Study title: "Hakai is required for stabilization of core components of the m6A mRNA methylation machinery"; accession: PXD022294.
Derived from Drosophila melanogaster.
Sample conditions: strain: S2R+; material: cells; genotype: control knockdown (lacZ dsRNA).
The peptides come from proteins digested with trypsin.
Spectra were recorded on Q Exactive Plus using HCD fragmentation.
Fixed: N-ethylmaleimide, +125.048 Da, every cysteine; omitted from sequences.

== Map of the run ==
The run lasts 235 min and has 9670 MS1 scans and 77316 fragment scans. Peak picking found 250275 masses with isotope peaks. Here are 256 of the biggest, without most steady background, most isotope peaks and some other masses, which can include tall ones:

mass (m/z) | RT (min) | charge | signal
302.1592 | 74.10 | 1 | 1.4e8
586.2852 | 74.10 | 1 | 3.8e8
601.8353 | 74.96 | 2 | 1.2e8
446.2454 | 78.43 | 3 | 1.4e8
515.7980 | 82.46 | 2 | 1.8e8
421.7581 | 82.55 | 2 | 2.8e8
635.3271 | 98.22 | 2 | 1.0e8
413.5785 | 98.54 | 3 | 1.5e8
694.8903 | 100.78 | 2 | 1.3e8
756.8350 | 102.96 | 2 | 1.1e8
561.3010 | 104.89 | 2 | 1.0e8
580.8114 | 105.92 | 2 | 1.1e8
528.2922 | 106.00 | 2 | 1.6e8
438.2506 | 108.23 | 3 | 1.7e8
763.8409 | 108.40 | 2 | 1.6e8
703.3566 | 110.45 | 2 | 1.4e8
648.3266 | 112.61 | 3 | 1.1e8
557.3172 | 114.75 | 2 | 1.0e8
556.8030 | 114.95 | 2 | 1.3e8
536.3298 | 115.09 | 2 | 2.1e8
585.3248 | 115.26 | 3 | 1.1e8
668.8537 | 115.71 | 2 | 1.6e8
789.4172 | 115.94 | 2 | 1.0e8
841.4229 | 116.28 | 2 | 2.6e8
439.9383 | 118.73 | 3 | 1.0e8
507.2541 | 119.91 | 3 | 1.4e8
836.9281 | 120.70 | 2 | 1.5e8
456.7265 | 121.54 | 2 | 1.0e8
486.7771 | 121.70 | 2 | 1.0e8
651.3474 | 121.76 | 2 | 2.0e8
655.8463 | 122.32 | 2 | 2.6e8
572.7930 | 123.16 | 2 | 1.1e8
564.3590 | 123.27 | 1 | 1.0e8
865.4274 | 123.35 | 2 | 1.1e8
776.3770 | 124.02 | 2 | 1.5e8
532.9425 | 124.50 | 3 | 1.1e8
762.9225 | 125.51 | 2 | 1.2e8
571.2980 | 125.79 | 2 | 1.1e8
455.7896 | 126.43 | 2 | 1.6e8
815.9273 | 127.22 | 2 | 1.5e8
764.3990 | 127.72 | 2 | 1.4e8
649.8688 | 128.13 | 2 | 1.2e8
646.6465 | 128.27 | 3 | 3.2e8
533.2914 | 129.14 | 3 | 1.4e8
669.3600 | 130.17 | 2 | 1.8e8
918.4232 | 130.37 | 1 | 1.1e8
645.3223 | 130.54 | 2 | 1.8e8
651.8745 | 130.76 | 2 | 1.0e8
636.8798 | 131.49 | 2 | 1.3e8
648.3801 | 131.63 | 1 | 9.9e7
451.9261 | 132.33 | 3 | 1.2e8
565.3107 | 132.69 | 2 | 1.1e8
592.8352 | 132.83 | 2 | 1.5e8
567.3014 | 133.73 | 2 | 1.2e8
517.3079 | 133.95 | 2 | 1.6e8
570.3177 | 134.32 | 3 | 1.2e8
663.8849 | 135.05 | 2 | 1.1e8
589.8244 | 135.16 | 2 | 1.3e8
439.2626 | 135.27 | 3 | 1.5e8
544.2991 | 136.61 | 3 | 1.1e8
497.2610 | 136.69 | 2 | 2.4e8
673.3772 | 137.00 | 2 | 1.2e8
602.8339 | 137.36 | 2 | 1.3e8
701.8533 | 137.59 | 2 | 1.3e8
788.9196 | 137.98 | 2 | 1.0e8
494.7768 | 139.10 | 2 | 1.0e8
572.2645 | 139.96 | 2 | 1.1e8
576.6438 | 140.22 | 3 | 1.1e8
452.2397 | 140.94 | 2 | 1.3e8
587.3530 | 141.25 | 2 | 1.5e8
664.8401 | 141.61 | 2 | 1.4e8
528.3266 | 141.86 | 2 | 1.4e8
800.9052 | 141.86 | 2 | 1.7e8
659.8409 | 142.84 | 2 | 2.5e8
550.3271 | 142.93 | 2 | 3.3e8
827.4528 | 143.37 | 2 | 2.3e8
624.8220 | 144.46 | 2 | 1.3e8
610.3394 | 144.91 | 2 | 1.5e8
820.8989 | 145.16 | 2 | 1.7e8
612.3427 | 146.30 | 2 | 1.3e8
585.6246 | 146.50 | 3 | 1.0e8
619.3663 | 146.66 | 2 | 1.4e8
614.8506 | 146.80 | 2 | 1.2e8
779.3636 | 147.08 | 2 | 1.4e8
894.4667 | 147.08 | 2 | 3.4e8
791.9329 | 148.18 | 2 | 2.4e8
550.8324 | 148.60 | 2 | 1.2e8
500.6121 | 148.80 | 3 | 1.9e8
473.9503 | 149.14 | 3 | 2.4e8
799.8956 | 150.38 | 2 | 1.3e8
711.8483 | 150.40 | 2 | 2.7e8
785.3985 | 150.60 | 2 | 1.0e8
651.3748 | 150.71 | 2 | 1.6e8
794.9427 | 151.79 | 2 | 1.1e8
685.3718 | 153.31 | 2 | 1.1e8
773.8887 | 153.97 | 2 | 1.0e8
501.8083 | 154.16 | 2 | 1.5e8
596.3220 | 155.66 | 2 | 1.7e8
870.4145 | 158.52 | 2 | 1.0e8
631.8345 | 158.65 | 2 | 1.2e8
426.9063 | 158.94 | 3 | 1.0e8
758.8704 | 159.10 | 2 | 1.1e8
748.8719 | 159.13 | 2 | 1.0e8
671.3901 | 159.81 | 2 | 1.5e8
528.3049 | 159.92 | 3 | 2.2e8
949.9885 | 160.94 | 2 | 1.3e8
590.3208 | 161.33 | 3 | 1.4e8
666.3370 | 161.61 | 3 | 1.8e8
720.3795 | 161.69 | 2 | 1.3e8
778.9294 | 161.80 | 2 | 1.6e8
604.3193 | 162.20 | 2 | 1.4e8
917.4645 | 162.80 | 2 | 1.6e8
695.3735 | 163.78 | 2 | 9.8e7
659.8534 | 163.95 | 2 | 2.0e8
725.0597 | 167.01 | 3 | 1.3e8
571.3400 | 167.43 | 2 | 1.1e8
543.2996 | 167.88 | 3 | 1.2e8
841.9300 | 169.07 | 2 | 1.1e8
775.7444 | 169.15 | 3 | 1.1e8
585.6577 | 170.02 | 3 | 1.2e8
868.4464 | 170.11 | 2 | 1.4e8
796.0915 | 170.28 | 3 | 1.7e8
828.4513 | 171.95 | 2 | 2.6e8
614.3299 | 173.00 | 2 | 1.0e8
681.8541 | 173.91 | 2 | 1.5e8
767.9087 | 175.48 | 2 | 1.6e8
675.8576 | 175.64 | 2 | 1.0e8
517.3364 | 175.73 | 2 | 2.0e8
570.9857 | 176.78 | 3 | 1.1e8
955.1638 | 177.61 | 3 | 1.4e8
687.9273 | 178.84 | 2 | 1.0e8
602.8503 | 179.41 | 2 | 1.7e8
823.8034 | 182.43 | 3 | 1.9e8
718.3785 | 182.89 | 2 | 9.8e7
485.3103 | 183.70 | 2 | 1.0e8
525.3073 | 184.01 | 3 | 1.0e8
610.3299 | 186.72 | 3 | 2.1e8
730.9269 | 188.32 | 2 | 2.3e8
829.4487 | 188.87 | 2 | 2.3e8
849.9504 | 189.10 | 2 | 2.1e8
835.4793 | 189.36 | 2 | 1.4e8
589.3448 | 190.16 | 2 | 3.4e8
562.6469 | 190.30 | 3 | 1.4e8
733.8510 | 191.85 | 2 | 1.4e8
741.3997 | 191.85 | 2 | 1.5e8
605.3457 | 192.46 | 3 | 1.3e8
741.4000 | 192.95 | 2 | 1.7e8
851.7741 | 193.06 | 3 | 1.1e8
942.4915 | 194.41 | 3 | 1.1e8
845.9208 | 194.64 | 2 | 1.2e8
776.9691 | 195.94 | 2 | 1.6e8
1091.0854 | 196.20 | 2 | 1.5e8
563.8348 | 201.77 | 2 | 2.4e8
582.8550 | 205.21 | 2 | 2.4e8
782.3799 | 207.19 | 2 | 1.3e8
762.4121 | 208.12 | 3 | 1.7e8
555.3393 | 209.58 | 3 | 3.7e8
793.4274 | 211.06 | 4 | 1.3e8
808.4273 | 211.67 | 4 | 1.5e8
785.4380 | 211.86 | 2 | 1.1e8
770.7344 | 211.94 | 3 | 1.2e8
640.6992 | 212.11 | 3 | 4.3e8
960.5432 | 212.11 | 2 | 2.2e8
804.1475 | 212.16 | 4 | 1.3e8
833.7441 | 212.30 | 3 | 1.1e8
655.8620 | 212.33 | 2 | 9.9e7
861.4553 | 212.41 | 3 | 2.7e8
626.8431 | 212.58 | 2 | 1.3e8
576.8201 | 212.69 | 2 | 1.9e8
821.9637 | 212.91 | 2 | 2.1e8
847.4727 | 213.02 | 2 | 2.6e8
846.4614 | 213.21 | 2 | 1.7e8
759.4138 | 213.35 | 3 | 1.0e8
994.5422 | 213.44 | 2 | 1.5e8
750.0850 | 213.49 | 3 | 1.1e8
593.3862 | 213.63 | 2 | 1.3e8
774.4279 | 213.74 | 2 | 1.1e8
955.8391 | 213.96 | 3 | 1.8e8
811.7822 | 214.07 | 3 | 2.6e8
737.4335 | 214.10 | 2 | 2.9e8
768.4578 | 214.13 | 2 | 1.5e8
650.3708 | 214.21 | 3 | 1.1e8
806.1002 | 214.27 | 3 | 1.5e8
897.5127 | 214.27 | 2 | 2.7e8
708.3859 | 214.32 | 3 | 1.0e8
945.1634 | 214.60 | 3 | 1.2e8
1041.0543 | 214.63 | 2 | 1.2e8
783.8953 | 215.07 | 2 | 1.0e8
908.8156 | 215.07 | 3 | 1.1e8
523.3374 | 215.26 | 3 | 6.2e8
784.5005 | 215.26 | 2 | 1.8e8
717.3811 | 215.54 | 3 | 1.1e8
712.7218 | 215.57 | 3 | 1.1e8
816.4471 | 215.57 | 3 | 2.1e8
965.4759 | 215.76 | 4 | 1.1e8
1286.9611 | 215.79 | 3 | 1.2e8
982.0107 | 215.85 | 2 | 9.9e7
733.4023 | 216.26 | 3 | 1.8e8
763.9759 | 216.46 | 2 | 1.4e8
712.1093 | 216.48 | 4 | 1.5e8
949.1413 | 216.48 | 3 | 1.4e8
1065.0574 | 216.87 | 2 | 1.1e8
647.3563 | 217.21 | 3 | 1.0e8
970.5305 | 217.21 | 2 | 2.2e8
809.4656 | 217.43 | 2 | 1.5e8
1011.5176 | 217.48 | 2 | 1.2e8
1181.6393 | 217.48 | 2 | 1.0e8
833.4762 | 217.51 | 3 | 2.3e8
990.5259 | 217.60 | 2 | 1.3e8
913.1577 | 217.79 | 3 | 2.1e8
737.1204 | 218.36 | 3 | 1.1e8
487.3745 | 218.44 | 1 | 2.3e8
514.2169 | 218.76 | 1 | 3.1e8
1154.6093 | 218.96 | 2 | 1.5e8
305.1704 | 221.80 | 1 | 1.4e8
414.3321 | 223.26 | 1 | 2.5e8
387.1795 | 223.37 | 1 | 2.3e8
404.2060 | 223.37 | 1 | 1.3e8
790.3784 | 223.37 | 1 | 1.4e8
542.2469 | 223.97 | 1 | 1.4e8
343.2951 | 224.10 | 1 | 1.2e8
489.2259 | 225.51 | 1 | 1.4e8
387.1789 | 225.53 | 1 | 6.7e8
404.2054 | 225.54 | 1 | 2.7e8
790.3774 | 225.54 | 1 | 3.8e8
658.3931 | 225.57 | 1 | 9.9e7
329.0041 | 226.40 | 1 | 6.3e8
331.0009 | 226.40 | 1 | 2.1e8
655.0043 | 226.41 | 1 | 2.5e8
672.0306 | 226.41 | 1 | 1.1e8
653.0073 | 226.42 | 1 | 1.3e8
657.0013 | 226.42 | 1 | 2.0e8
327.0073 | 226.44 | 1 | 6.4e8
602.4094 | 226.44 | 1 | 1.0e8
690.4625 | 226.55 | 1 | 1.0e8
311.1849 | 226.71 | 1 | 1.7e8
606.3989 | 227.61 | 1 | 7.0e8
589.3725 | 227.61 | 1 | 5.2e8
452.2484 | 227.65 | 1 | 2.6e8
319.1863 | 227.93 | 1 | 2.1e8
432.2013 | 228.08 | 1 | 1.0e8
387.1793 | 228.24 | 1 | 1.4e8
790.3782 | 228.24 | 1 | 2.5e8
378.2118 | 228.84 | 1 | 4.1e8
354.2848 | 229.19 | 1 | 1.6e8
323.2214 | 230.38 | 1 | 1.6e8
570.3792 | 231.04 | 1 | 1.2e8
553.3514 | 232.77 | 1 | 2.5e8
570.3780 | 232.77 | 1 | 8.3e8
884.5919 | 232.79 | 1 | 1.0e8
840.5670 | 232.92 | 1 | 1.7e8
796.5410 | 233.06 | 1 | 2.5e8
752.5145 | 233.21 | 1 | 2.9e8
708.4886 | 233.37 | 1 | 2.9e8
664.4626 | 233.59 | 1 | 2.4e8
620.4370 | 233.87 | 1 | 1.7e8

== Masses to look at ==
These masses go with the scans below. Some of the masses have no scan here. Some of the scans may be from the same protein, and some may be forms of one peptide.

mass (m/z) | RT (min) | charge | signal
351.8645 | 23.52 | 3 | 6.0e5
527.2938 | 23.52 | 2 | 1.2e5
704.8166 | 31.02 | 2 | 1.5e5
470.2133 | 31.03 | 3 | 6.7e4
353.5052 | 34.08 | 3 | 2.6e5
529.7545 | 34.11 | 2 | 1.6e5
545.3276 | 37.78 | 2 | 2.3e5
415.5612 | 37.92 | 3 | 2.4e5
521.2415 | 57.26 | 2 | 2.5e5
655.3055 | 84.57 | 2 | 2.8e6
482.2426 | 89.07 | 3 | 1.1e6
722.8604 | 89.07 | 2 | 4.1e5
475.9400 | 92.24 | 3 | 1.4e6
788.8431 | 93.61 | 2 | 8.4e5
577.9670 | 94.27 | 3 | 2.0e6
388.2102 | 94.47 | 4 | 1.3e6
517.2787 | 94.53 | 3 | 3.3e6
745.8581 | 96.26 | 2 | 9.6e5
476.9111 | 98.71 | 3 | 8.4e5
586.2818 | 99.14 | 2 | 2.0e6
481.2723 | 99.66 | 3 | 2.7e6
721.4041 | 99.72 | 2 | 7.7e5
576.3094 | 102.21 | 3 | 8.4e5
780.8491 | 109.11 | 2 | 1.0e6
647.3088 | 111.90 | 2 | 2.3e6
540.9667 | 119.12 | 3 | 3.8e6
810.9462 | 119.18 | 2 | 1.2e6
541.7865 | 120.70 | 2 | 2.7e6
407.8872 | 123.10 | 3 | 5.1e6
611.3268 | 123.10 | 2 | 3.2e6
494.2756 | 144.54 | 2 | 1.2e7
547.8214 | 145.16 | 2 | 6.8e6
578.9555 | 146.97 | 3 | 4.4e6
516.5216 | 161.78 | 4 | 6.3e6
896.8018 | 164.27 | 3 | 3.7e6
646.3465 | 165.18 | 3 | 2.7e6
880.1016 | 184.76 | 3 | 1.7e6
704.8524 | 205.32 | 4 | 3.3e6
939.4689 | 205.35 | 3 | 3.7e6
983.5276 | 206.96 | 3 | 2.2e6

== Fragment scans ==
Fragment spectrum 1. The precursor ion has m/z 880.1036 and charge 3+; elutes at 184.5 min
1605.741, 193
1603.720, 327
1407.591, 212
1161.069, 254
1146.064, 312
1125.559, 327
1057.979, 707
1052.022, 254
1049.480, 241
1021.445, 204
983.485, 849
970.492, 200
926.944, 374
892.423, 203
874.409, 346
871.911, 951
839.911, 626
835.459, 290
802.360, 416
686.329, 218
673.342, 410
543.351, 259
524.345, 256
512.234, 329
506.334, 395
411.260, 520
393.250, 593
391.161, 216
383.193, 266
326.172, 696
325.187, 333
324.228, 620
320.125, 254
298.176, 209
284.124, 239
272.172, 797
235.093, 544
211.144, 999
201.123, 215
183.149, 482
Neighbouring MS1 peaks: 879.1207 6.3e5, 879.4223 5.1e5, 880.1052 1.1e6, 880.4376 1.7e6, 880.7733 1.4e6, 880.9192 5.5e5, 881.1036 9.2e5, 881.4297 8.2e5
Ranked matches: {"M[Oxidation]KKHEELETPTFTTYIPIDISE": "60%", "anything else": "40%"}
Labelled peaks: 235.093 is y2, 673.342 is y6, 926.944 is b15++, 983.485 is b16++, 1146.064 is b19++

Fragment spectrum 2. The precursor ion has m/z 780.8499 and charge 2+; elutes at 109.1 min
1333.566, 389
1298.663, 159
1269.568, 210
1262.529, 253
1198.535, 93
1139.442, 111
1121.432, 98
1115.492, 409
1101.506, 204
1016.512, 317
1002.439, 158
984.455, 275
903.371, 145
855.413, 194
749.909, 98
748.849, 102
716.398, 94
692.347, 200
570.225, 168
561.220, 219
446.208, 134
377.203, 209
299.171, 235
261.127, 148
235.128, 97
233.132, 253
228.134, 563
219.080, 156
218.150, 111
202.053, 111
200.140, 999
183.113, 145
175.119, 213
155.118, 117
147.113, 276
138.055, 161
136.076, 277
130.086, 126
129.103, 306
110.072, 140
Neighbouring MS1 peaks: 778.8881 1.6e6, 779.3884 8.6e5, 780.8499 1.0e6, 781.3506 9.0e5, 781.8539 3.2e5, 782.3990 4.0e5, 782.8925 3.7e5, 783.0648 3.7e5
Ranked matches: {"NIAM[Oxidation]MEYSEVTEK": "99%"}
Labelled peaks: 147.113 is y1, 377.203 is y3, 692.347 is y6, 855.413 is y7, 984.455 is y8, 1115.492 is y9, 1262.529 is y10, 1333.566 is y11, 228.134 is b2, 299.171 is b3, 446.208 is b4, 129.103 is y1-H2O, 130.086 is y1-NH3, 1198.535 is y10-CH4SO, 1269.568 is y11-CH4SO, 200.140 is a2, 748.849 is p-CH4SO++, 219.080 is int(AM[Oxidation]), 136.076 is imm(Y)

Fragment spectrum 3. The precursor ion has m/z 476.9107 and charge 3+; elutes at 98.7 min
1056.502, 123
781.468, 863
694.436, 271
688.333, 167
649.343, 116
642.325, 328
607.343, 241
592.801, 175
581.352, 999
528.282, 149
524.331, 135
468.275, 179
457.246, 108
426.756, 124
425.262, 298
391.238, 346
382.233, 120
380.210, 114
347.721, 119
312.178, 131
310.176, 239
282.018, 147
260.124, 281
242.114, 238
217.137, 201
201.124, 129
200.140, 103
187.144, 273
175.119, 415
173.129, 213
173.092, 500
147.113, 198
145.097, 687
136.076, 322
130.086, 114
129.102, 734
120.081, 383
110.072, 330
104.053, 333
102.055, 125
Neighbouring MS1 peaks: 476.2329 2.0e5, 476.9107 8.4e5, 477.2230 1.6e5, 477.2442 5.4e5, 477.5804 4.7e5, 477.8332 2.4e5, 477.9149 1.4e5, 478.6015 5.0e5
Ranked matches: {"MLKEEGVNAFYK": "99%"}
Labelled peaks: 147.113 is y1, 310.176 is y2, 457.246 is y3, 528.282 is y4, 642.325 is y5, 1056.502 is y9, 592.801 is y10++, 649.343 is y11++, 688.333 is b6, 129.102 is y1-H2O, 130.086 is y1-NH3, 217.137 is a2, 102.055 is imm(E), 104.053 is imm(M), 120.081 is imm(F), 136.076 is imm(Y)

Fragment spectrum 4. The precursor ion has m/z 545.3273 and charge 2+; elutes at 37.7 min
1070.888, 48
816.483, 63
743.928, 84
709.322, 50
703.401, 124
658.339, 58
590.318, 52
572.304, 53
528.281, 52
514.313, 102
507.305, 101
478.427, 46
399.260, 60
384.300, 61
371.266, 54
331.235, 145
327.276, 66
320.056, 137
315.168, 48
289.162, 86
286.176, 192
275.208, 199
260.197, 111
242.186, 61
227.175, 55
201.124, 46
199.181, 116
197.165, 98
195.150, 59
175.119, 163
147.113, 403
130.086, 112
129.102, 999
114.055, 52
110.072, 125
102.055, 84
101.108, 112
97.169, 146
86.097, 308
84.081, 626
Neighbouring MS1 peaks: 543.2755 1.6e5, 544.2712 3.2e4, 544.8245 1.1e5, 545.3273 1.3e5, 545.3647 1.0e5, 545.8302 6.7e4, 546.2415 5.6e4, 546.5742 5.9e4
Ranked matches: unknown

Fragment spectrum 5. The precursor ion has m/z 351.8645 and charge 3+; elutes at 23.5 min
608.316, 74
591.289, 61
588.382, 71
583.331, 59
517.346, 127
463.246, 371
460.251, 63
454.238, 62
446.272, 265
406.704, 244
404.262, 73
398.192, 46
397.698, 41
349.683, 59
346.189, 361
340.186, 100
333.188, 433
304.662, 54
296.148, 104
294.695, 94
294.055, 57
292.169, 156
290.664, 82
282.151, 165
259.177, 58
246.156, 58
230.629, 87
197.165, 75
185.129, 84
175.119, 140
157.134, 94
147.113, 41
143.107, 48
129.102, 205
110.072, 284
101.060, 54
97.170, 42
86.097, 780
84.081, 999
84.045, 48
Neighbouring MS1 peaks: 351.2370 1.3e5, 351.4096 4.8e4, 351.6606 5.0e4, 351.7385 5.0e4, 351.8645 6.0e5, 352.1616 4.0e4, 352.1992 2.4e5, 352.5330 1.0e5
Ranked matches: {"KINDHLSAR": "99%"}
Labelled peaks: 175.119 is y1, 246.156 is y2, 333.188 is y3, 446.272 is y4, 583.331 is y5, 292.169 is y5++, 349.683 is y6++, 406.704 is y7++, 463.246 is y8++, 608.316 is b5, 304.662 is b5++, 397.698 is y7-H2O++, 398.192 is y7-NH3++, 591.289 is b5-NH3, 296.148 is b5-NH3++, 346.189 is p-NH3+++, 84.081 is imm(K-NH3), 86.097 is imm(L/I), 110.072 is imm(H)

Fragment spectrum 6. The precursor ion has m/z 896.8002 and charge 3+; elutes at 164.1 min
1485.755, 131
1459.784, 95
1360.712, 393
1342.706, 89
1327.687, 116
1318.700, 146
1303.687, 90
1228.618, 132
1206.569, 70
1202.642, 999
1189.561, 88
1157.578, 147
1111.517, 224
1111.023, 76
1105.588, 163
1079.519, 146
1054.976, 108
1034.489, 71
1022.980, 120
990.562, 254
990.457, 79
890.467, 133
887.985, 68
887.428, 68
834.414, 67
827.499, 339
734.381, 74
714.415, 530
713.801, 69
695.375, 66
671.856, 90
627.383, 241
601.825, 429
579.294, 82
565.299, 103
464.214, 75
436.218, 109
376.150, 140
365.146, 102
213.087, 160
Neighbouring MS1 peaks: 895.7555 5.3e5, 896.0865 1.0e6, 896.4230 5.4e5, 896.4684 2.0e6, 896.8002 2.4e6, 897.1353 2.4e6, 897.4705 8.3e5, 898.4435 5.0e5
Ranked matches: {"LDKDGTVQSNVAVGTPDYISPEILR at M+1": "90%"}
Labelled peaks: 627.383 is y5, 714.415 is y6, 827.499 is y7, 990.562 is y8, 1105.588 is y9, 1202.642 is y10, 601.825 is y10++, 1303.687 is y11, 1360.712 is y12, 1459.784 is y13, 1157.578 is b11, 579.294 is b11++, 1228.618 is b12, 1327.687 is b13, 1485.755 is b15, 1342.706 is y12-H2O, 671.856 is y12-H2O++, 734.381 is b15-H2O++, 890.467 is p-H2O+++, 213.087 is int(PD), 376.150 is int(PDY)

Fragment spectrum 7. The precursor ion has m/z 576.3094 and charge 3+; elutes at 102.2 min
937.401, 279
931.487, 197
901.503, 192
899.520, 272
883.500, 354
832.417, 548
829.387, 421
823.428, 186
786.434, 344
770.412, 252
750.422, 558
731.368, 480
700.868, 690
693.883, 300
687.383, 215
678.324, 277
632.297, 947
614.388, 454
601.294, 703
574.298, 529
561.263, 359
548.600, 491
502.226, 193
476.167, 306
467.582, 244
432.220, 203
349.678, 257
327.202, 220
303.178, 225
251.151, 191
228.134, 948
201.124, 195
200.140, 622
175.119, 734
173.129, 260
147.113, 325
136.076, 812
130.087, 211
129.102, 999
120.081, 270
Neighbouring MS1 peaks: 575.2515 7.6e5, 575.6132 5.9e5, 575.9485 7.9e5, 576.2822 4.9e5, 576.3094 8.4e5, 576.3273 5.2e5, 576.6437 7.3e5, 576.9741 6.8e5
Ranked matches: {"NLVHGFKVTVAEEGAR": "90%"}
Labelled peaks: 175.119 is y1, 303.178 is y3, 432.220 is y4, 561.263 is y5, 632.297 is y6, 731.368 is y7, 832.417 is y8, 931.487 is y9, 700.868 is y13++, 467.582 is y13+++, 228.134 is b2, 327.202 is b3, 200.140 is a2, 120.081 is imm(F)

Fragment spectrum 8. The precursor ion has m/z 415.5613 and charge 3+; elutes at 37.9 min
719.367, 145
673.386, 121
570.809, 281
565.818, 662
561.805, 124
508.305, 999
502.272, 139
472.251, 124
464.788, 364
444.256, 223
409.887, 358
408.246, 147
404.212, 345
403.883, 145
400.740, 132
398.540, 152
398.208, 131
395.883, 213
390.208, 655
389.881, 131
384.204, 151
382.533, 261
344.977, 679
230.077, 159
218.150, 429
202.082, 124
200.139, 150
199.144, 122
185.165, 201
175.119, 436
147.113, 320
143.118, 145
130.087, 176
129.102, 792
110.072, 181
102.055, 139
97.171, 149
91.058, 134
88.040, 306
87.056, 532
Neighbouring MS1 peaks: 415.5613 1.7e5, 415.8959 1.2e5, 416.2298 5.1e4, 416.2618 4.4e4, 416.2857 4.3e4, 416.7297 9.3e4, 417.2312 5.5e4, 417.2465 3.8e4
Ranked matches: {"NDSLRNELRK": "99%"}
Labelled peaks: 147.113 is y1, 408.246 is y6++, 464.788 is y7++, 508.305 is y8++, 565.818 is y9++, 230.077 is b2, 129.102 is y1-H2O, 130.087 is y1-NH3, 200.139 is y3-NH3++, 87.056 is a1, 202.082 is a2, 409.887 is p-NH3+++, 472.251 is int(DSLR), 88.040 is imm(D), 102.055 is imm(E)

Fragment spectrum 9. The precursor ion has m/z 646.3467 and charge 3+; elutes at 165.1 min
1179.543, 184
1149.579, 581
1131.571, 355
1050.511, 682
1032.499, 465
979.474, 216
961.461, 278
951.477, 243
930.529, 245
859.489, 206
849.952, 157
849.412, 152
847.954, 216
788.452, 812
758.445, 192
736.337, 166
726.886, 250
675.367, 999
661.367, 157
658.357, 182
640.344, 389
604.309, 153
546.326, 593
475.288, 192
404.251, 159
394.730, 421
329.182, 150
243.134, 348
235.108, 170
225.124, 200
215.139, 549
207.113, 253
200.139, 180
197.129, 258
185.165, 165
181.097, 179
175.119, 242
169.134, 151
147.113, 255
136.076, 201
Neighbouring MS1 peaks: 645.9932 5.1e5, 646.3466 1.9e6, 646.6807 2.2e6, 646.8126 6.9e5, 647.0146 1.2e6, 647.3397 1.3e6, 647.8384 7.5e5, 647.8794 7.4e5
Ranked matches: {"ELELHIEDAVIEAAKEK": "99%"}
Labelled peaks: 147.113 is y1, 404.251 is y3, 475.288 is y4, 546.326 is y5, 675.367 is y6, 788.452 is y7, 394.730 is y7++, 658.357 is y12++, 726.886 is y13++, 847.954 is y15++, 243.134 is b2, 979.474 is b8, 1050.511 is b9, 1149.579 is b10, 329.182 is y6-H2O++, 225.124 is b2-H2O, 604.309 is b5-H2O, 961.461 is b8-H2O, 1032.499 is b9-H2O, 1131.571 is b10-H2O, 215.139 is a2, 951.477 is a8, 640.344 is p-H2O+++, 200.139 is int(AK)

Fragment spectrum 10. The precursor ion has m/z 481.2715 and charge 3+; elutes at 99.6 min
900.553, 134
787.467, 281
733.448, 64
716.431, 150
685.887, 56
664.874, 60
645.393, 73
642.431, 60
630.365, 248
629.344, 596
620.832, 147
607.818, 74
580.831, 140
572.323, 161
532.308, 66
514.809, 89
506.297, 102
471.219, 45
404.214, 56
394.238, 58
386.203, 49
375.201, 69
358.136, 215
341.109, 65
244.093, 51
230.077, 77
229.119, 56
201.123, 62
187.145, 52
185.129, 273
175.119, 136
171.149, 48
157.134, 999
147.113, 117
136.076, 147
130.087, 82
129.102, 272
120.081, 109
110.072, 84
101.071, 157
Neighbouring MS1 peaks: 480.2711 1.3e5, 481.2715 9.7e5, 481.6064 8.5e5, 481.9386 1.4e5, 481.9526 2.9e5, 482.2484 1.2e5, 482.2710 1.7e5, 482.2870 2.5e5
Ranked matches: {"ALNDQLAALKQEK": "99%"}
Labelled peaks: 147.113 is y1, 404.214 is y3, 532.308 is y4, 645.393 is y5, 716.431 is y6, 787.467 is y7, 394.238 is y7++, 900.553 is y8, 514.809 is y9++, 572.323 is y10++, 629.344 is y11++, 685.887 is y12++, 185.129 is b2, 129.102 is y1-H2O, 130.087 is y1-NH3, 386.203 is y3-H2O, 506.297 is y9-NH3++, 620.832 is y11-NH3++, 157.134 is a2, 230.077 is int(ND), 244.093 is int(DQ), 358.136 is int(NDQ), 471.219 is int(LNDQ), 101.071 is imm(Q)

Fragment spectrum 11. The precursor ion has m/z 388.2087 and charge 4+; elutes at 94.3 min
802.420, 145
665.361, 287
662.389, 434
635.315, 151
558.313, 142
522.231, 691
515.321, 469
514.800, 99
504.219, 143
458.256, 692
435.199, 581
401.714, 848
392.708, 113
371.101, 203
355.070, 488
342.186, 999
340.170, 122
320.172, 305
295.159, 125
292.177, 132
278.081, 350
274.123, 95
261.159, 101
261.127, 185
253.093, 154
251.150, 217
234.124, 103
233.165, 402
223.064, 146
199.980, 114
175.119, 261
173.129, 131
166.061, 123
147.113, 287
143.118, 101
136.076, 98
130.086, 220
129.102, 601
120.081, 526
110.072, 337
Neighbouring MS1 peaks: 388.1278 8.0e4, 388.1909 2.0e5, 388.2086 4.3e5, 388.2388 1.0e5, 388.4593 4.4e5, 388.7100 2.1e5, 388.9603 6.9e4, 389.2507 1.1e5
Ranked matches: {"RYDSILHDFQKK": "99%"}
Labelled peaks: 147.113 is y1, 665.361 is y5, 802.420 is y6, 401.714 is y6++, 458.256 is y7++, 514.800 is y8++, 558.313 is y9++, 320.172 is b2, 435.199 is b3, 522.231 is b4, 635.315 is b5, 129.102 is y1-H2O, 130.086 is y1-NH3, 392.708 is y6-H2O++, 504.219 is b4-H2O, 292.177 is a2, 251.150 is int(LH), 253.093 is int(HD), 110.072 is imm(H), 120.081 is imm(F), 136.076 is imm(Y)

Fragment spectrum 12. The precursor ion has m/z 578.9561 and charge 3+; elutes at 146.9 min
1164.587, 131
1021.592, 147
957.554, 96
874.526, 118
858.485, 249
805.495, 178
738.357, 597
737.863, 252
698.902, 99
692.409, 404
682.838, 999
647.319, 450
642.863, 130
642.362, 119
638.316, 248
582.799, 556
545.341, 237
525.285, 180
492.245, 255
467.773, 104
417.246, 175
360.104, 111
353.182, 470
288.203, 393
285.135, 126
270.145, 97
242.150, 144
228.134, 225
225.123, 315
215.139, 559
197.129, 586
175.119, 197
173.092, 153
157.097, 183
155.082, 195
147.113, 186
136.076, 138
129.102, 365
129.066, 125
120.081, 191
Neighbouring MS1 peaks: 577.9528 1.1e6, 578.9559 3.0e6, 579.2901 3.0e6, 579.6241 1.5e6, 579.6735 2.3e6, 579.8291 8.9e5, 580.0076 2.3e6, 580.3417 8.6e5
Ranked matches: {"ELQAEDDEIFKELR": "99%"}
Labelled peaks: 175.119 is y1, 288.203 is y2, 417.246 is y3, 545.341 is y4, 692.409 is y5, 805.495 is y6, 467.773 is y7++, 525.285 is y8++, 1164.587 is y9, 582.799 is y9++, 647.319 is y10++, 682.838 is y11++, 638.316 is y10-H2O++, 737.863 is y12-H2O++, 738.357 is y12-NH3++, 225.123 is b2-H2O, 353.182 is b3-H2O, 215.139 is a2, 242.150 is int(LQ), 360.104 is int(EDD), 120.081 is imm(F)

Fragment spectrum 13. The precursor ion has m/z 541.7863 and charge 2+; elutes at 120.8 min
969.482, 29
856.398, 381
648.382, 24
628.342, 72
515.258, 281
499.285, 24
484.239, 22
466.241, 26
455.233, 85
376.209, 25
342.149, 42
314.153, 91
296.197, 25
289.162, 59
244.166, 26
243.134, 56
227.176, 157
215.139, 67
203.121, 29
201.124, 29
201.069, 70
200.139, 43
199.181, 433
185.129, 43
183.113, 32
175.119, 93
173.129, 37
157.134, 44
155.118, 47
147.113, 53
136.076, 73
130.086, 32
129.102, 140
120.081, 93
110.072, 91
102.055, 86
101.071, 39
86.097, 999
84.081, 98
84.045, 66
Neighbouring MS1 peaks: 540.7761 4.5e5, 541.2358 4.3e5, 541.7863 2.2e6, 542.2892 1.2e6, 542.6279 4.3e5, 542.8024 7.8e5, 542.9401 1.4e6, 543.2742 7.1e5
Ranked matches: {"LICIPENR": "99%"}
Labelled peaks: 175.119 is y1, 289.162 is y2, 515.258 is y4, 628.342 is y5, 856.398 is y6, 969.482 is y7, 227.176 is b2, 455.233 is b3, 199.181 is a2, 314.153 is int(IC-CO), 342.149 is int(IC), 84.045 is imm(E-H2O), 86.097 is imm(L/I), 102.055 is imm(E)

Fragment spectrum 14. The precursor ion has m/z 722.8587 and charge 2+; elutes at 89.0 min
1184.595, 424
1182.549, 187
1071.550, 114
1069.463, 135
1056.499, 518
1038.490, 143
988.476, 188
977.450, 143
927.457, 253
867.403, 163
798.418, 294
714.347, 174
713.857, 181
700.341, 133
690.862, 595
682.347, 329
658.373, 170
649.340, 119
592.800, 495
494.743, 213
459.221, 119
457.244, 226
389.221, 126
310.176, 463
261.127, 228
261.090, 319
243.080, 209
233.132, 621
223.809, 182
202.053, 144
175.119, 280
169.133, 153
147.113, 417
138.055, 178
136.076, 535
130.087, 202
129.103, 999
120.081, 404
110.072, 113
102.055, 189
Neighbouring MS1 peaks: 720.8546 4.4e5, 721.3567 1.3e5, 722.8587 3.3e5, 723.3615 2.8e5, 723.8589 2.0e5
Relative to scan 3, the neutral mass is about 15.99 Da heavier. Shared peaks include that scan's y1, y2, y3, y9, y10++ and y11++.
Ranked matches: {"M[Oxidation]LKEEGVNAFYK": "99%"}
Labelled peaks: 147.113 is y1, 310.176 is y2, 457.244 is y3, 798.418 is y7, 927.457 is y8, 1056.499 is y9, 1184.595 is y10, 592.800 is y10++, 649.340 is y11++, 261.127 is b2, 389.221 is b3, 459.221 is b8++, 988.476 is b9, 494.743 is b9++, 129.103 is y1-H2O, 130.087 is y1-NH3, 1038.490 is y9-H2O, 1071.550 is b10-CH4SO, 233.132 is a2, 690.862 is p-CH4SO++, 713.857 is p-H2O++, 714.347 is p-NH3++, 102.055 is imm(E), 120.081 is imm(F), 136.076 is imm(Y)

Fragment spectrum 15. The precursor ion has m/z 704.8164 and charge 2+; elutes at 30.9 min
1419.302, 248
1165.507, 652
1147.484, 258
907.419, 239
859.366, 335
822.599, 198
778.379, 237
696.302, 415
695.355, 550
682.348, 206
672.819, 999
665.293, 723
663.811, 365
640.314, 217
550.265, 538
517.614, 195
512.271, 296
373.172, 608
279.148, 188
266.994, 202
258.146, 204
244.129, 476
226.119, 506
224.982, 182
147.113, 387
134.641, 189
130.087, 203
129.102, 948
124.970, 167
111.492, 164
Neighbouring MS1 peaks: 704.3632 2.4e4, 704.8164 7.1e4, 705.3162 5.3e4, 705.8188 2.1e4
Ranked matches: {"DKEEELDGAM[Oxidation]QK": "99%"}
Labelled peaks: 147.113 is y1, 550.265 is y5, 665.293 is y6, 778.379 is y7, 907.419 is y8, 1165.507 is y10, 244.129 is b2, 373.172 is b3, 859.366 is b7, 129.102 is y1-H2O, 130.087 is y1-NH3, 258.146 is y2-NH3, 1147.484 is y10-H2O, 226.119 is b2-H2O, 672.819 is p-CH4SO++, 696.302 is p-NH3++

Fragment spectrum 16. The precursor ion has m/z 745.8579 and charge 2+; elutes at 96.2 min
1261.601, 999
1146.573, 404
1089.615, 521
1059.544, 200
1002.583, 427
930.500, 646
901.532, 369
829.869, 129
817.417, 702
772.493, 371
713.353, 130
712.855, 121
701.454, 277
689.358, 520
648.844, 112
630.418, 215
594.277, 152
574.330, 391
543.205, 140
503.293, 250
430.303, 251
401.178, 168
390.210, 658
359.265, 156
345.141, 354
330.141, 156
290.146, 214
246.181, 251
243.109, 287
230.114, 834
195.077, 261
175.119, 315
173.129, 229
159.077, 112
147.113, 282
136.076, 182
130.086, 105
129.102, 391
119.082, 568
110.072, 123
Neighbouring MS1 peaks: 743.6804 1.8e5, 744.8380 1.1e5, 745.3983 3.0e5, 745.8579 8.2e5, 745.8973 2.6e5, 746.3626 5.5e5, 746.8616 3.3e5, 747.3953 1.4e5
Ranked matches: {"TQDSELQDAISQR": "99%"}
Labelled peaks: 175.119 is y1, 390.210 is y3, 503.293 is y4, 574.330 is y5, 689.358 is y6, 817.417 is y7, 930.500 is y8, 1059.544 is y9, 1146.573 is y10, 1261.601 is y11, 230.114 is b2, 345.141 is b3, 543.205 is b5-H2O

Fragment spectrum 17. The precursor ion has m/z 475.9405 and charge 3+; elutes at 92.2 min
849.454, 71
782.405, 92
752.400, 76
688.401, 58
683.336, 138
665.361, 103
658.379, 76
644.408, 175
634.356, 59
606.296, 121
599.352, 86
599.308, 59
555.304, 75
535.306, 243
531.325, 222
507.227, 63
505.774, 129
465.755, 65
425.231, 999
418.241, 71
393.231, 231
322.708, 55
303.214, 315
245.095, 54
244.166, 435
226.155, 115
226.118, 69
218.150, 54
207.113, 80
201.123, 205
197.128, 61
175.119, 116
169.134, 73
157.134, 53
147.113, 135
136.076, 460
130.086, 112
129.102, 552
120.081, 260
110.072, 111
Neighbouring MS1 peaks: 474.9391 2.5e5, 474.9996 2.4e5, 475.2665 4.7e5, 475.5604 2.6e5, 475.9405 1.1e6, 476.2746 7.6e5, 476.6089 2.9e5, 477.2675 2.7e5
Ranked matches: {"DIKPDNVLLDKR": "99%"}
Labelled peaks: 175.119 is y1, 303.214 is y2, 418.241 is y3, 531.325 is y4, 644.408 is y5, 322.708 is y5++, 535.306 is y9++, 599.352 is y10++, 683.336 is b6, 782.405 is b7, 201.123 is a2

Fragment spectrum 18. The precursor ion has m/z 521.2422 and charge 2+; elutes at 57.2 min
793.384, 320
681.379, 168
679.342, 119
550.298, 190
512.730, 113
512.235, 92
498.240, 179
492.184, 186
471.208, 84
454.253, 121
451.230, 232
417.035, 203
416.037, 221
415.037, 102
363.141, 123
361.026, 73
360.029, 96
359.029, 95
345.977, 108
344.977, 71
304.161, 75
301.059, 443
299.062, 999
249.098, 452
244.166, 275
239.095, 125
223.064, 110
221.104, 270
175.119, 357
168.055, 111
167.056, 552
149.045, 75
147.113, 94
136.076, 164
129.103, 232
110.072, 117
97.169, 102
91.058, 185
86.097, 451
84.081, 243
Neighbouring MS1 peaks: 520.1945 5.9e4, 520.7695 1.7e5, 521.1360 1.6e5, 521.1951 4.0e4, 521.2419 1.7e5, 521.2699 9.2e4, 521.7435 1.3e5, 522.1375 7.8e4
Ranked matches: {"[Gln->pyro-Glu]-QHNEVFER": "99%"}
Labelled peaks: 175.119 is y1, 304.161 is y2, 451.230 is y3, 550.298 is y4, 679.342 is y5, 793.384 is y6, 249.098 is b2, 363.141 is b3, 492.184 is b4, 221.104 is a2, 512.235 is p-H2O++, 512.730 is p-NH3++, 110.072 is imm(H)

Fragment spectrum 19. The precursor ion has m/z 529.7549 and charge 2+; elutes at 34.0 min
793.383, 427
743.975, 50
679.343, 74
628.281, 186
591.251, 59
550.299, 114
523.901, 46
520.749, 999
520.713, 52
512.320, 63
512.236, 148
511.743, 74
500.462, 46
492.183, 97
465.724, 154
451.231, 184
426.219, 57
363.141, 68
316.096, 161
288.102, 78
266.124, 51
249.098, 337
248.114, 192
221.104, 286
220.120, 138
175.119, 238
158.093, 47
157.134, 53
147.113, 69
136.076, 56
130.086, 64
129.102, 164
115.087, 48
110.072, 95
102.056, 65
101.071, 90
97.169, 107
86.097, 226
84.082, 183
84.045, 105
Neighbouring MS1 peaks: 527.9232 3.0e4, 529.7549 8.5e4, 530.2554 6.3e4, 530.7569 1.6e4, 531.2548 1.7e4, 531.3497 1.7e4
Compared with scan 18, the neutral mass is about 17.03 Da heavier. Recurring here: that scan's y1, y3, y4, y5 and y6. Moved by the same mass: that scan's b2 to 266.124.
Ranked matches: {"QHNEVFER": "99%"}
Labelled peaks: 175.119 is y1, 451.231 is y3, 550.299 is y4, 679.343 is y5, 793.383 is y6, 465.724 is y7++, 266.124 is b2, 158.093 is y1-NH3, 248.114 is b2-H2O, 249.098 is b2-NH3, 363.141 is b3-NH3, 492.183 is b4-NH3, 591.251 is b5-NH3, 101.071 is a1, 520.749 is p-H2O++, 84.045 is imm(E-H2O), 102.056 is imm(E), 110.072 is imm(H)

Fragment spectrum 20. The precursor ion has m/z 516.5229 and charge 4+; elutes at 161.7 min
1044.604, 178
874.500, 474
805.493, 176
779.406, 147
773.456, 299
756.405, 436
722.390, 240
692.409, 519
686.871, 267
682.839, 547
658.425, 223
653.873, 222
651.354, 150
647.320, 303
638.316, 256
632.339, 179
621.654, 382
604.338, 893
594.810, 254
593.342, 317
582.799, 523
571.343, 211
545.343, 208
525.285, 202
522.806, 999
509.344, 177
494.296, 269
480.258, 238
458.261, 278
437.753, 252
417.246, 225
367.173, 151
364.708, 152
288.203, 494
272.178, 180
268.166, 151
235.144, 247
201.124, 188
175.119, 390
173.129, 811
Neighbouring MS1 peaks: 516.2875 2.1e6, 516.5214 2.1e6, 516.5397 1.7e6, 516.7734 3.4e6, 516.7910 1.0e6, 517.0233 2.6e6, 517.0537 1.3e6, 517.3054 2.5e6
Against scan 12, this peptide measures about 328.22 Da heavier. Recurring here: that scan's y3, y4, y5, y6, y8++, y9++, y10++ and y11++.
Ranked matches: {"SLKELQAEDDEIFKELR": "99%"}
Labelled peaks: 175.119 is y1, 288.203 is y2, 417.246 is y3, 545.343 is y4, 692.409 is y5, 805.493 is y6, 525.285 is y8++, 582.799 is y9++, 647.320 is y10++, 682.839 is y11++, 621.654 is y15+++, 201.124 is b2, 458.261 is b4, 571.343 is b5, 638.316 is y10-H2O++, 173.129 is a2

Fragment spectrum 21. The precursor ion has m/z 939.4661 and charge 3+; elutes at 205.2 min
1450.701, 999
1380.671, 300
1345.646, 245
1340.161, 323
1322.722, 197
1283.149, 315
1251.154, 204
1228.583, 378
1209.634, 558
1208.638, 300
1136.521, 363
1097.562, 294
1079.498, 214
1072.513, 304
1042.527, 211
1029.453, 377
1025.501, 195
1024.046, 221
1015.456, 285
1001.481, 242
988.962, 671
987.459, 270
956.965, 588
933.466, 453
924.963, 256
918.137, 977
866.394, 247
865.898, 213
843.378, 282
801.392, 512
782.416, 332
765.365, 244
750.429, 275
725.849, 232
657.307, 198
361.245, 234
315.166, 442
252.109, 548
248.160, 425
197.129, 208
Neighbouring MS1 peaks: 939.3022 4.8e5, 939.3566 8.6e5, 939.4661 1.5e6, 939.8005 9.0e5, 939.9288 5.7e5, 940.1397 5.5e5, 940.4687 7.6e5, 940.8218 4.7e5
Ranked matches: {"HNM[Oxidation]ELEALREQFSELENANLALTK": "90%"}
Labelled peaks: 248.160 is y2, 361.245 is y3, 1024.046 is y18++, 1209.634 is y21++, 1283.149 is y22++, 1340.161 is y23++, 252.109 is b2, 865.898 is b14++, 1079.498 is b18++, 1136.521 is b19++, 1228.583 is b21++, 1251.154 is y22-CH4SO++, 1450.701 is b12-CH4SO, 918.137 is p-CH4SO+++, 933.466 is p-H2O+++, 866.394 is b14++ iso1

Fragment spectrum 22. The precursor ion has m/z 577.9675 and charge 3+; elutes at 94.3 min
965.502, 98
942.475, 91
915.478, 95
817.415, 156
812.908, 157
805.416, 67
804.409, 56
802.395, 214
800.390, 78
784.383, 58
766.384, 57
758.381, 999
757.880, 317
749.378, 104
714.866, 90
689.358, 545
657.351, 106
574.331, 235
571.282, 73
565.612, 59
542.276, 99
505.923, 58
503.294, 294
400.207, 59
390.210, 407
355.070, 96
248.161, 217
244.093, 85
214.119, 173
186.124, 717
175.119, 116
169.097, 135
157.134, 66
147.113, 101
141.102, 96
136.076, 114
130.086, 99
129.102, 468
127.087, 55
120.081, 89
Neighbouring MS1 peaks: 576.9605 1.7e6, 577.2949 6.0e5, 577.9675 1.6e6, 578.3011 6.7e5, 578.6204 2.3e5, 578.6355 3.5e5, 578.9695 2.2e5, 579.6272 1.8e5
Compared with scan 16, this peptide measures about 241.18 Da heavier. Recurring here: scan 16's y1, y3, y4, y5, y6 and y7.
Ranked matches: {"LKTQDSELQDAISQR": "98%"}
Labelled peaks: 175.119 is y1, 390.210 is y3, 503.294 is y4, 574.331 is y5, 689.358 is y6, 817.415 is y7, 802.395 is b7, 915.478 is b8, 800.390 is y7-NH3, 400.207 is y7-H2O++, 784.383 is b7-H2O

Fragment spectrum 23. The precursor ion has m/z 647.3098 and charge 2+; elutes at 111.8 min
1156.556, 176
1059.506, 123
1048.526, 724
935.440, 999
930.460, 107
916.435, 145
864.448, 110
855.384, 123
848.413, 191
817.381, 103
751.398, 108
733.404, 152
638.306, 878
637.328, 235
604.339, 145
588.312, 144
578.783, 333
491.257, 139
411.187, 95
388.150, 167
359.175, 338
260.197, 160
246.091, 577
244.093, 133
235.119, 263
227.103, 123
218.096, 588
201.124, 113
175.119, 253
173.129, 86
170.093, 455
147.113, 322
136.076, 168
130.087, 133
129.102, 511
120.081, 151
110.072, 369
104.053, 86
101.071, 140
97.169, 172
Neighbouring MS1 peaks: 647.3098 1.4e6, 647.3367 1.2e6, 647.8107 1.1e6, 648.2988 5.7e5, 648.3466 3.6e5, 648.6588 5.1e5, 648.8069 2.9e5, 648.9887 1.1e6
Ranked matches: {"NMISDELSQTR": "99%"}
Labelled peaks: 175.119 is y1, 491.257 is y4, 604.339 is y5, 848.413 is y7, 935.440 is y8, 1048.526 is y9, 246.091 is b2, 359.175 is b3, 218.096 is a2, 638.306 is p-H2O++, 173.129 is int(IS-CO), 201.124 is int(IS), 101.071 is imm(Q), 104.053 is imm(M)

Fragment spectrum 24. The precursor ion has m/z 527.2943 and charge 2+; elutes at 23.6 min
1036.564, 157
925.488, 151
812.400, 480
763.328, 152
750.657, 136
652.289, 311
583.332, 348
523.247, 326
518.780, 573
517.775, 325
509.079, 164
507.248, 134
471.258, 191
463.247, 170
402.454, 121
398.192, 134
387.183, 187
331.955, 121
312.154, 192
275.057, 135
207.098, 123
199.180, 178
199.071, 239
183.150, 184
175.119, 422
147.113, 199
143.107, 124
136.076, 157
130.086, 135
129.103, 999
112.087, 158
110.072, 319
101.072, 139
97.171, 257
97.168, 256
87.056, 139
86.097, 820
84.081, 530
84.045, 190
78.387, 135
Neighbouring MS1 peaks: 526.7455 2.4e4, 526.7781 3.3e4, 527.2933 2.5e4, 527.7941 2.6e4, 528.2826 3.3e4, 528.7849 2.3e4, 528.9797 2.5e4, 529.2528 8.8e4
Same neutral mass as scan 5, at another charge and at about the same time. Shared peaks include that scan's y1, y5 and y8++.
Ranked matches: {"KINDHLSAR": "95%"}
Labelled peaks: 175.119 is y1, 583.332 is y5, 812.400 is y7, 925.488 is y8, 463.247 is y8++, 471.258 is b4, 398.192 is y7-NH3++, 518.780 is p-NH3++, 84.081 is imm(K-NH3), 86.097 is imm(L/I), 87.056 is imm(N), 110.072 is imm(H), 112.087 is imm(R-NH3)

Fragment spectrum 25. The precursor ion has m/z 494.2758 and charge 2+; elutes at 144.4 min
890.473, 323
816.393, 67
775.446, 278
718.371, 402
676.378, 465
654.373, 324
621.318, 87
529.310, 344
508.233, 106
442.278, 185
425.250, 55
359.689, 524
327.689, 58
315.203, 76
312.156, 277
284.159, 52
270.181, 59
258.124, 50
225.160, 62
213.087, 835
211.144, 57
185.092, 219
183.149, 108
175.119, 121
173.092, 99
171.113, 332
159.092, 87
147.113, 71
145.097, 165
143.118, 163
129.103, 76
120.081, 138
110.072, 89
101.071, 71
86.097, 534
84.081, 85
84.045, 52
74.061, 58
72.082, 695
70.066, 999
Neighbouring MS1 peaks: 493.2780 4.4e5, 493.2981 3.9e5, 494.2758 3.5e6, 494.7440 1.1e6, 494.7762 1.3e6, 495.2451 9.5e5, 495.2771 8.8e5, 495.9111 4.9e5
Ranked matches: {"GLVPLWM[Oxidation]R": "99%"}
Labelled peaks: 175.119 is y1, 508.233 is y3, 621.318 is y4, 718.371 is y5, 359.689 is y5++, 171.113 is b2, 270.181 is b3, 654.373 is y5-CH4SO, 327.689 is y5-CH4SO++, 143.118 is a2, 183.149 is int(PL-CO), 211.144 is int(PL), 70.066 is imm(P), 72.082 is imm(V), 86.097 is imm(L/I), 159.092 is imm(W)

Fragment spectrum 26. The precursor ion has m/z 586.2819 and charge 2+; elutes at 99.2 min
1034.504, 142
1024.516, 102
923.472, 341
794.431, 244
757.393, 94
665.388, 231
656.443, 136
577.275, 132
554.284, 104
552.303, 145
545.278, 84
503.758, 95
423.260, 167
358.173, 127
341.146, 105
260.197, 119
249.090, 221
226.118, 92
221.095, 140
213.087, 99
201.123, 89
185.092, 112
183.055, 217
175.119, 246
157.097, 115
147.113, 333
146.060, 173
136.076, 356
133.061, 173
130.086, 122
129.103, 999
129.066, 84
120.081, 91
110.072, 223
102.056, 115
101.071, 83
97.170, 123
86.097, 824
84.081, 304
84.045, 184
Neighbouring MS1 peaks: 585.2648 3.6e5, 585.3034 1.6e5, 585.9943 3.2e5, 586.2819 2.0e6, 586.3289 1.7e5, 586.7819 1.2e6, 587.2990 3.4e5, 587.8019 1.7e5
Ranked matches: {"M[Oxidation]TEELEYLK": "99%"}
Labelled peaks: 147.113 is y1, 260.197 is y2, 423.260 is y3, 552.303 is y4, 665.388 is y5, 794.431 is y6, 923.472 is y7, 1024.516 is y8, 249.090 is b2, 129.103 is y1-H2O, 130.086 is y1-NH3, 503.758 is y8-H2O++, 185.092 is b2-CH4SO, 221.095 is a2, 554.284 is p-CH4SO++, 577.275 is p-H2O++, 84.045 is imm(E-H2O), 84.081 is imm(K-NH3), 86.097 is imm(L/I), 102.056 is imm(E), 136.076 is imm(Y)

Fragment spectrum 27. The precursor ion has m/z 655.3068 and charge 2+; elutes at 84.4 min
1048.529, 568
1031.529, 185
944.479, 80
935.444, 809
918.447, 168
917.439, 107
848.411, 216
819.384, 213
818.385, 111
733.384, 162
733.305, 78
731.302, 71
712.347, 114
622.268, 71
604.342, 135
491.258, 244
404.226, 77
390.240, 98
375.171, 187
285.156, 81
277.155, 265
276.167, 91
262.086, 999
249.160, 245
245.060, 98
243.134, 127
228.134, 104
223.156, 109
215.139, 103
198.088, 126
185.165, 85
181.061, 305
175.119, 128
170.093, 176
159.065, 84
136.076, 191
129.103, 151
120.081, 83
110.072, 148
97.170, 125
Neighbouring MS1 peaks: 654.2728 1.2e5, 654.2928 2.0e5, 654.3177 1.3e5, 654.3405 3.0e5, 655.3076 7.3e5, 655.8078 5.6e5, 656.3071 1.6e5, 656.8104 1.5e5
Compared with scan 23, this peptide measures about 15.99 Da heavier. Recurring here: scan 23's y1, y4, y5, y7, y8 and y9. Moved by the same mass: scan 23's b2 to 262.086, b3 to 375.171.
Ranked matches: {"NM[Oxidation]ISDELSQTR": "99%"}
Labelled peaks: 175.119 is y1, 276.167 is y2, 404.226 is y3, 491.258 is y4, 604.342 is y5, 733.384 is y6, 848.411 is y7, 935.444 is y8, 1048.529 is y9, 262.086 is b2, 375.171 is b3, 917.439 is y8-H2O, 198.088 is b2-CH4SO, 245.060 is b2-NH3, 215.139 is int(EL-CO), 243.134 is int(EL)

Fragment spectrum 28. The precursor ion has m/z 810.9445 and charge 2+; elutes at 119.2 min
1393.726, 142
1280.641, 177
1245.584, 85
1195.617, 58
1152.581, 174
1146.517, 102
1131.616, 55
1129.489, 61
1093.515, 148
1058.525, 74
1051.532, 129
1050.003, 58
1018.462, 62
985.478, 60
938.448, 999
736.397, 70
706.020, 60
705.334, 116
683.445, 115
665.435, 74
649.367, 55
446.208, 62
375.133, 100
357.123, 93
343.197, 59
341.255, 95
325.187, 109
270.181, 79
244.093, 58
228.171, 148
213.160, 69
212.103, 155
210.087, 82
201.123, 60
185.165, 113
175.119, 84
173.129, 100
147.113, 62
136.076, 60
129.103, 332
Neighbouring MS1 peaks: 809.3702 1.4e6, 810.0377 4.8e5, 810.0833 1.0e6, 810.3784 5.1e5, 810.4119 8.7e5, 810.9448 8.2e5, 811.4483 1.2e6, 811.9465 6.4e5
Ranked matches: {"VKIQTIPGYANNFR": "90%"}
Labelled peaks: 175.119 is y1, 938.448 is y8, 1051.532 is y9, 1152.581 is y10, 1280.641 is y11, 1393.726 is y12, 228.171 is b2, 341.255 is b3, 683.445 is b6, 665.435 is b6-H2O, 325.187 is int(IQT-H2O), 343.197 is int(IQT), 136.076 is imm(Y)

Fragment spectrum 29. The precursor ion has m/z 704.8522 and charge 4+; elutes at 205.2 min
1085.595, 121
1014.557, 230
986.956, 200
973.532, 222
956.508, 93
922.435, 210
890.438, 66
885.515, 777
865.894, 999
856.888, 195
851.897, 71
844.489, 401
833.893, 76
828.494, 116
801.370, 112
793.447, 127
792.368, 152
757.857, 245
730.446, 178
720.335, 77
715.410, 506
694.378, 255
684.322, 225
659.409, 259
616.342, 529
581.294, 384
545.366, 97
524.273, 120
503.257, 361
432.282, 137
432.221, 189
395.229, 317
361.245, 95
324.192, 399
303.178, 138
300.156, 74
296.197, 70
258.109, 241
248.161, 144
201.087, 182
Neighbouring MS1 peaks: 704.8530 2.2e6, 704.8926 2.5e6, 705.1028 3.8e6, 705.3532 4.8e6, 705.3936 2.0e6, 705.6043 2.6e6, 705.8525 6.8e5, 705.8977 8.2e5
The same neutral mass as scan 21, in a different charge state and at about the same time. Recurring here: scan 21's b14++, y2 and y3.
Ranked matches: {"HNM[Oxidation]ELEALREQFSELENANLALTK": "99%"}
Labelled peaks: 248.161 is y2, 361.245 is y3, 432.282 is y4, 545.366 is y5, 659.409 is y6, 730.446 is y7, 844.489 is y8, 973.532 is y9, 684.322 is b11++, 757.857 is b12++, 801.370 is b13++, 865.894 is b14++, 922.435 is b15++, 986.956 is b16++, 956.508 is y9-NH3, 890.438 is b8-CH4SO, 792.368 is b13-H2O++, 856.888 is b14-H2O++, 201.087 is int(EA), 258.109 is int(EQ)

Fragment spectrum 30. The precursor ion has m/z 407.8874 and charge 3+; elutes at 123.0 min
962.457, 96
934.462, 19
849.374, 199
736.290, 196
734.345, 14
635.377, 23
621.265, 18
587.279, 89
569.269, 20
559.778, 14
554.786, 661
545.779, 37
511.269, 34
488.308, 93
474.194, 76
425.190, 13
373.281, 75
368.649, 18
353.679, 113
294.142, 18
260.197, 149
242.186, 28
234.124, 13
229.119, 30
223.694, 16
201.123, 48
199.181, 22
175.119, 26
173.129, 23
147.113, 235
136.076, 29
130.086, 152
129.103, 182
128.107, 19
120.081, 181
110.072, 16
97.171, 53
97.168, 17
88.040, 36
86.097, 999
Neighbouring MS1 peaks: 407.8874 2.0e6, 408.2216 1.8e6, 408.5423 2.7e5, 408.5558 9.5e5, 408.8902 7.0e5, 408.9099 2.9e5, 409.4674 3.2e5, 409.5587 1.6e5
Ranked matches: {"LSRDDFDILK": "99%"}
Labelled peaks: 147.113 is y1, 260.197 is y2, 373.281 is y3, 488.308 is y4, 635.377 is y5, 511.269 is y8++, 554.786 is y9++, 201.123 is b2, 587.279 is b5, 294.142 is b5++, 734.345 is b6, 849.374 is b7, 425.190 is b7++, 962.457 is b8, 129.103 is y1-H2O, 130.086 is y1-NH3, 242.186 is y2-H2O, 545.779 is y9-H2O++, 569.269 is b5-H2O, 173.129 is a2, 934.462 is a8, 229.119 is int(DI), 474.194 is int(SRDD), 86.097 is imm(L/I), 88.040 is imm(D), 120.081 is imm(F)

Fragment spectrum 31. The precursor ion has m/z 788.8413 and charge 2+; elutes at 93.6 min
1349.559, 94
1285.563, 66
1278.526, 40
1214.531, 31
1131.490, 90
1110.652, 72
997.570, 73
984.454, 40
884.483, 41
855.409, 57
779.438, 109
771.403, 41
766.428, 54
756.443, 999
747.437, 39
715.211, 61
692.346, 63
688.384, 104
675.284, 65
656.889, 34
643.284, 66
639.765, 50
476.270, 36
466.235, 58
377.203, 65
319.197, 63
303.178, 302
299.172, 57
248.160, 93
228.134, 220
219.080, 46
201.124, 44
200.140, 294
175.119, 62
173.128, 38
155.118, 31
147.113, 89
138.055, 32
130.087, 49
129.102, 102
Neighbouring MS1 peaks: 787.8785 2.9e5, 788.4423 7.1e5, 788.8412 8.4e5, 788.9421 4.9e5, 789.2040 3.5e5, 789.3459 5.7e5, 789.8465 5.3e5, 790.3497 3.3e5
Against scan 2, this peptide measures about 15.98 Da heavier. The peaks in common include that scan's b2, b3, y1, y3, y6, y7 and y8. Moved by the same mass: that scan's y9 to 1131.490, y10 to 1278.526, y11 to 1349.559.
Ranked matches: {"NIAM[Oxidation]M[Oxidation]EYSEVTEK": "90%"}
Labelled peaks: 147.113 is y1, 377.203 is y3, 476.270 is y4, 692.346 is y6, 855.409 is y7, 984.454 is y8, 1131.490 is y9, 1278.526 is y10, 639.765 is y10++, 1349.559 is y11, 675.284 is y11++, 228.134 is b2, 299.172 is b3, 129.102 is y1-H2O, 130.087 is y1-NH3, 1214.531 is y10-CH4SO, 1285.563 is y11-CH4SO, 643.284 is y11-CH4SO++, 200.140 is a2
Probable co-eluting peptide: VTPSRTEIIIM[Oxidation]ATK, 2+, precursor 788.44. Ions: 201.124 is b2, 248.160 is y2, 319.197 is y3, 466.235 is y4, 771.403 is b7, 884.483 is b8, 997.570 is b9, 1110.652 is b10

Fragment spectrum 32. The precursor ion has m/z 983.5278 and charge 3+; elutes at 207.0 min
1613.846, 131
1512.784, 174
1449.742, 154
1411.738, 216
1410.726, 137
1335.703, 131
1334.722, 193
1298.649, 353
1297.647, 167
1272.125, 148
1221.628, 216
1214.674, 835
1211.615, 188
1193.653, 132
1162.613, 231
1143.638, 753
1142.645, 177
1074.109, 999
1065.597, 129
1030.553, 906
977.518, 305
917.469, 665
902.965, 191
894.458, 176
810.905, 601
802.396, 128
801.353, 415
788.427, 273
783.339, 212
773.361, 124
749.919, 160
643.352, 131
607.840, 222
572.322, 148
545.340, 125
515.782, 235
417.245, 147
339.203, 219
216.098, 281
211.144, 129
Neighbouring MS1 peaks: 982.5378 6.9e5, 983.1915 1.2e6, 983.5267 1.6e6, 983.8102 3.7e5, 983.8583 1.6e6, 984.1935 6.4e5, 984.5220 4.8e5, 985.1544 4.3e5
Ranked matches: {"TNFEATHPPILIDNGLAILENEKIER at M+1": "99%"}
Labelled peaks: 417.245 is y3, 545.340 is y4, 788.427 is y6, 917.469 is y7, 1030.553 is y8, 515.782 is y8++, 1143.638 is y9, 572.322 is y9++, 1214.674 is y10, 607.840 is y10++, 749.919 is y13++, 1613.846 is y14, 1074.109 is y19++, 1142.645 is y20++, 216.098 is b2, 801.353 is b7, 1221.628 is b11, 1334.722 is b12, 1449.742 is b13, 810.905 is b15++, 902.965 is b17++, 1065.597 is y19-NH3++, 783.339 is b7-H2O, 802.396 is b15-NH3++, 894.458 is b17-NH3++, 773.361 is a7, 977.518 is p-NH3+++, 211.144 is int(PI)

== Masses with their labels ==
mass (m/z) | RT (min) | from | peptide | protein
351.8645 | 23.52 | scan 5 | KINDHLSAR | Clic
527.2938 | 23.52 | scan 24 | KINDHLSAR | Clic
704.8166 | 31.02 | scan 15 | DKEEELDGAM[Oxidation]QK | gek
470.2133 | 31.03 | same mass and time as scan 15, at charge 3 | DKEEELDGAM[Oxidation]QK | gek
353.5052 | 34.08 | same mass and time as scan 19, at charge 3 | QHNEVFER | gek
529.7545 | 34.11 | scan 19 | QHNEVFER | gek
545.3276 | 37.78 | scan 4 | not assigned | -
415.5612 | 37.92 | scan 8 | NDSLRNELRK | gek
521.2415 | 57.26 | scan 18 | [Gln->pyro-Glu]-QHNEVFER | gek
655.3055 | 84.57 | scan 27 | NM[Oxidation]ISDELSQTR | gek
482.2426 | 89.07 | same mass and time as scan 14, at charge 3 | M[Oxidation]LKEEGVNAFYK | Mpcp2
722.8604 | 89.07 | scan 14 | M[Oxidation]LKEEGVNAFYK | Mpcp2
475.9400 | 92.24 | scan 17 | DIKPDNVLLDKR | gek
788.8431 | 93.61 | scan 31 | NIAM[Oxidation]M[Oxidation]EYSEVTEK | gek
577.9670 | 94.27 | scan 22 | LKTQDSELQDAISQR | gek
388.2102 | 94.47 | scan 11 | RYDSILHDFQKK | gek
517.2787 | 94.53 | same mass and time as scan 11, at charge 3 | RYDSILHDFQKK | gek
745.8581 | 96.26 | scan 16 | TQDSELQDAISQR | gek
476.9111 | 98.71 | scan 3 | MLKEEGVNAFYK | Mpcp2
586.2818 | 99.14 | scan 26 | M[Oxidation]TEELEYLK | gek
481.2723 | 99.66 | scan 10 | ALNDQLAALKQEK | gek
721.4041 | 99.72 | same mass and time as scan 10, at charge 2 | ALNDQLAALKQEK | gek
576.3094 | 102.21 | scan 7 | NLVHGFKVTVAEEGAR | Mpcp2
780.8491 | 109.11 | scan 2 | NIAM[Oxidation]MEYSEVTEK | gek
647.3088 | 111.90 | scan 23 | NMISDELSQTR | gek
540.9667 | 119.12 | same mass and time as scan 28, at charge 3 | VKIQTIPGYANNFR | Mpcp2
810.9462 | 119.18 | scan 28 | VKIQTIPGYANNFR | Mpcp2
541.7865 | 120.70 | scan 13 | LICIPENR | gek
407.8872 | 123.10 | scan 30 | LSRDDFDILK | gek
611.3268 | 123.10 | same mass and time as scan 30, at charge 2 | LSRDDFDILK | gek
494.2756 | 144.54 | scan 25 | GLVPLWM[Oxidation]R | Mpcp2
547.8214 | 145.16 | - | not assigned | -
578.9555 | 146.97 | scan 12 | ELQAEDDEIFKELR | gek
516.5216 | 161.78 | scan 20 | SLKELQAEDDEIFKELR | gek
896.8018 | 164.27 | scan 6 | LDKDGTVQSNVAVGTPDYISPEILR at M+1 | gek
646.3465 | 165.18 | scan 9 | ELELHIEDAVIEAAKEK | gek
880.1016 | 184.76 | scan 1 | M[Oxidation]KKHEELETPTFTTYIPIDISE (uncertain) | Clic, if the peptide is right
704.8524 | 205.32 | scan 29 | HNM[Oxidation]ELEALREQFSELENANLALTK | gek
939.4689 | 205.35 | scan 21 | HNM[Oxidation]ELEALREQFSELENANLALTK | gek
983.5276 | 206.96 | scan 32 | TNFEATHPPILIDNGLAILENEKIER at M+1 | Clic

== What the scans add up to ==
- Scans 2, 6, 8, 9, 10, 11, 12, 13, 15, 16, 17, 18, 19, 20, 21, 22, 23, 26, 27, 29, 30 and 31: 18 peptides of Serine/threonine-protein kinase Genghis Khan (gek, Q9W1B0). These scans cover residues 95-104, 224-235, 249-273, 347-354, 480-492, 498-533, 550-571, 578-594, 653-676, 731-747, 784-792, 835-845 and 861-872 of its 1637 residues.
- Scans 3, 7, 14, 25 and 28: 4 peptides of Phosphate carrier protein, mitochondrial (Mpcp2, Q9XZE4). These scans cover residues 99-114, 185-198 and 204-223 of its 356 residues.
- Scans 5, 24 and 32: 2 peptides of Chloride intracellular channel Clic (Clic, Q9VY78). These scans cover residues 77-102 and 153-161 of its 260 residues. Scan 1 may belong here too.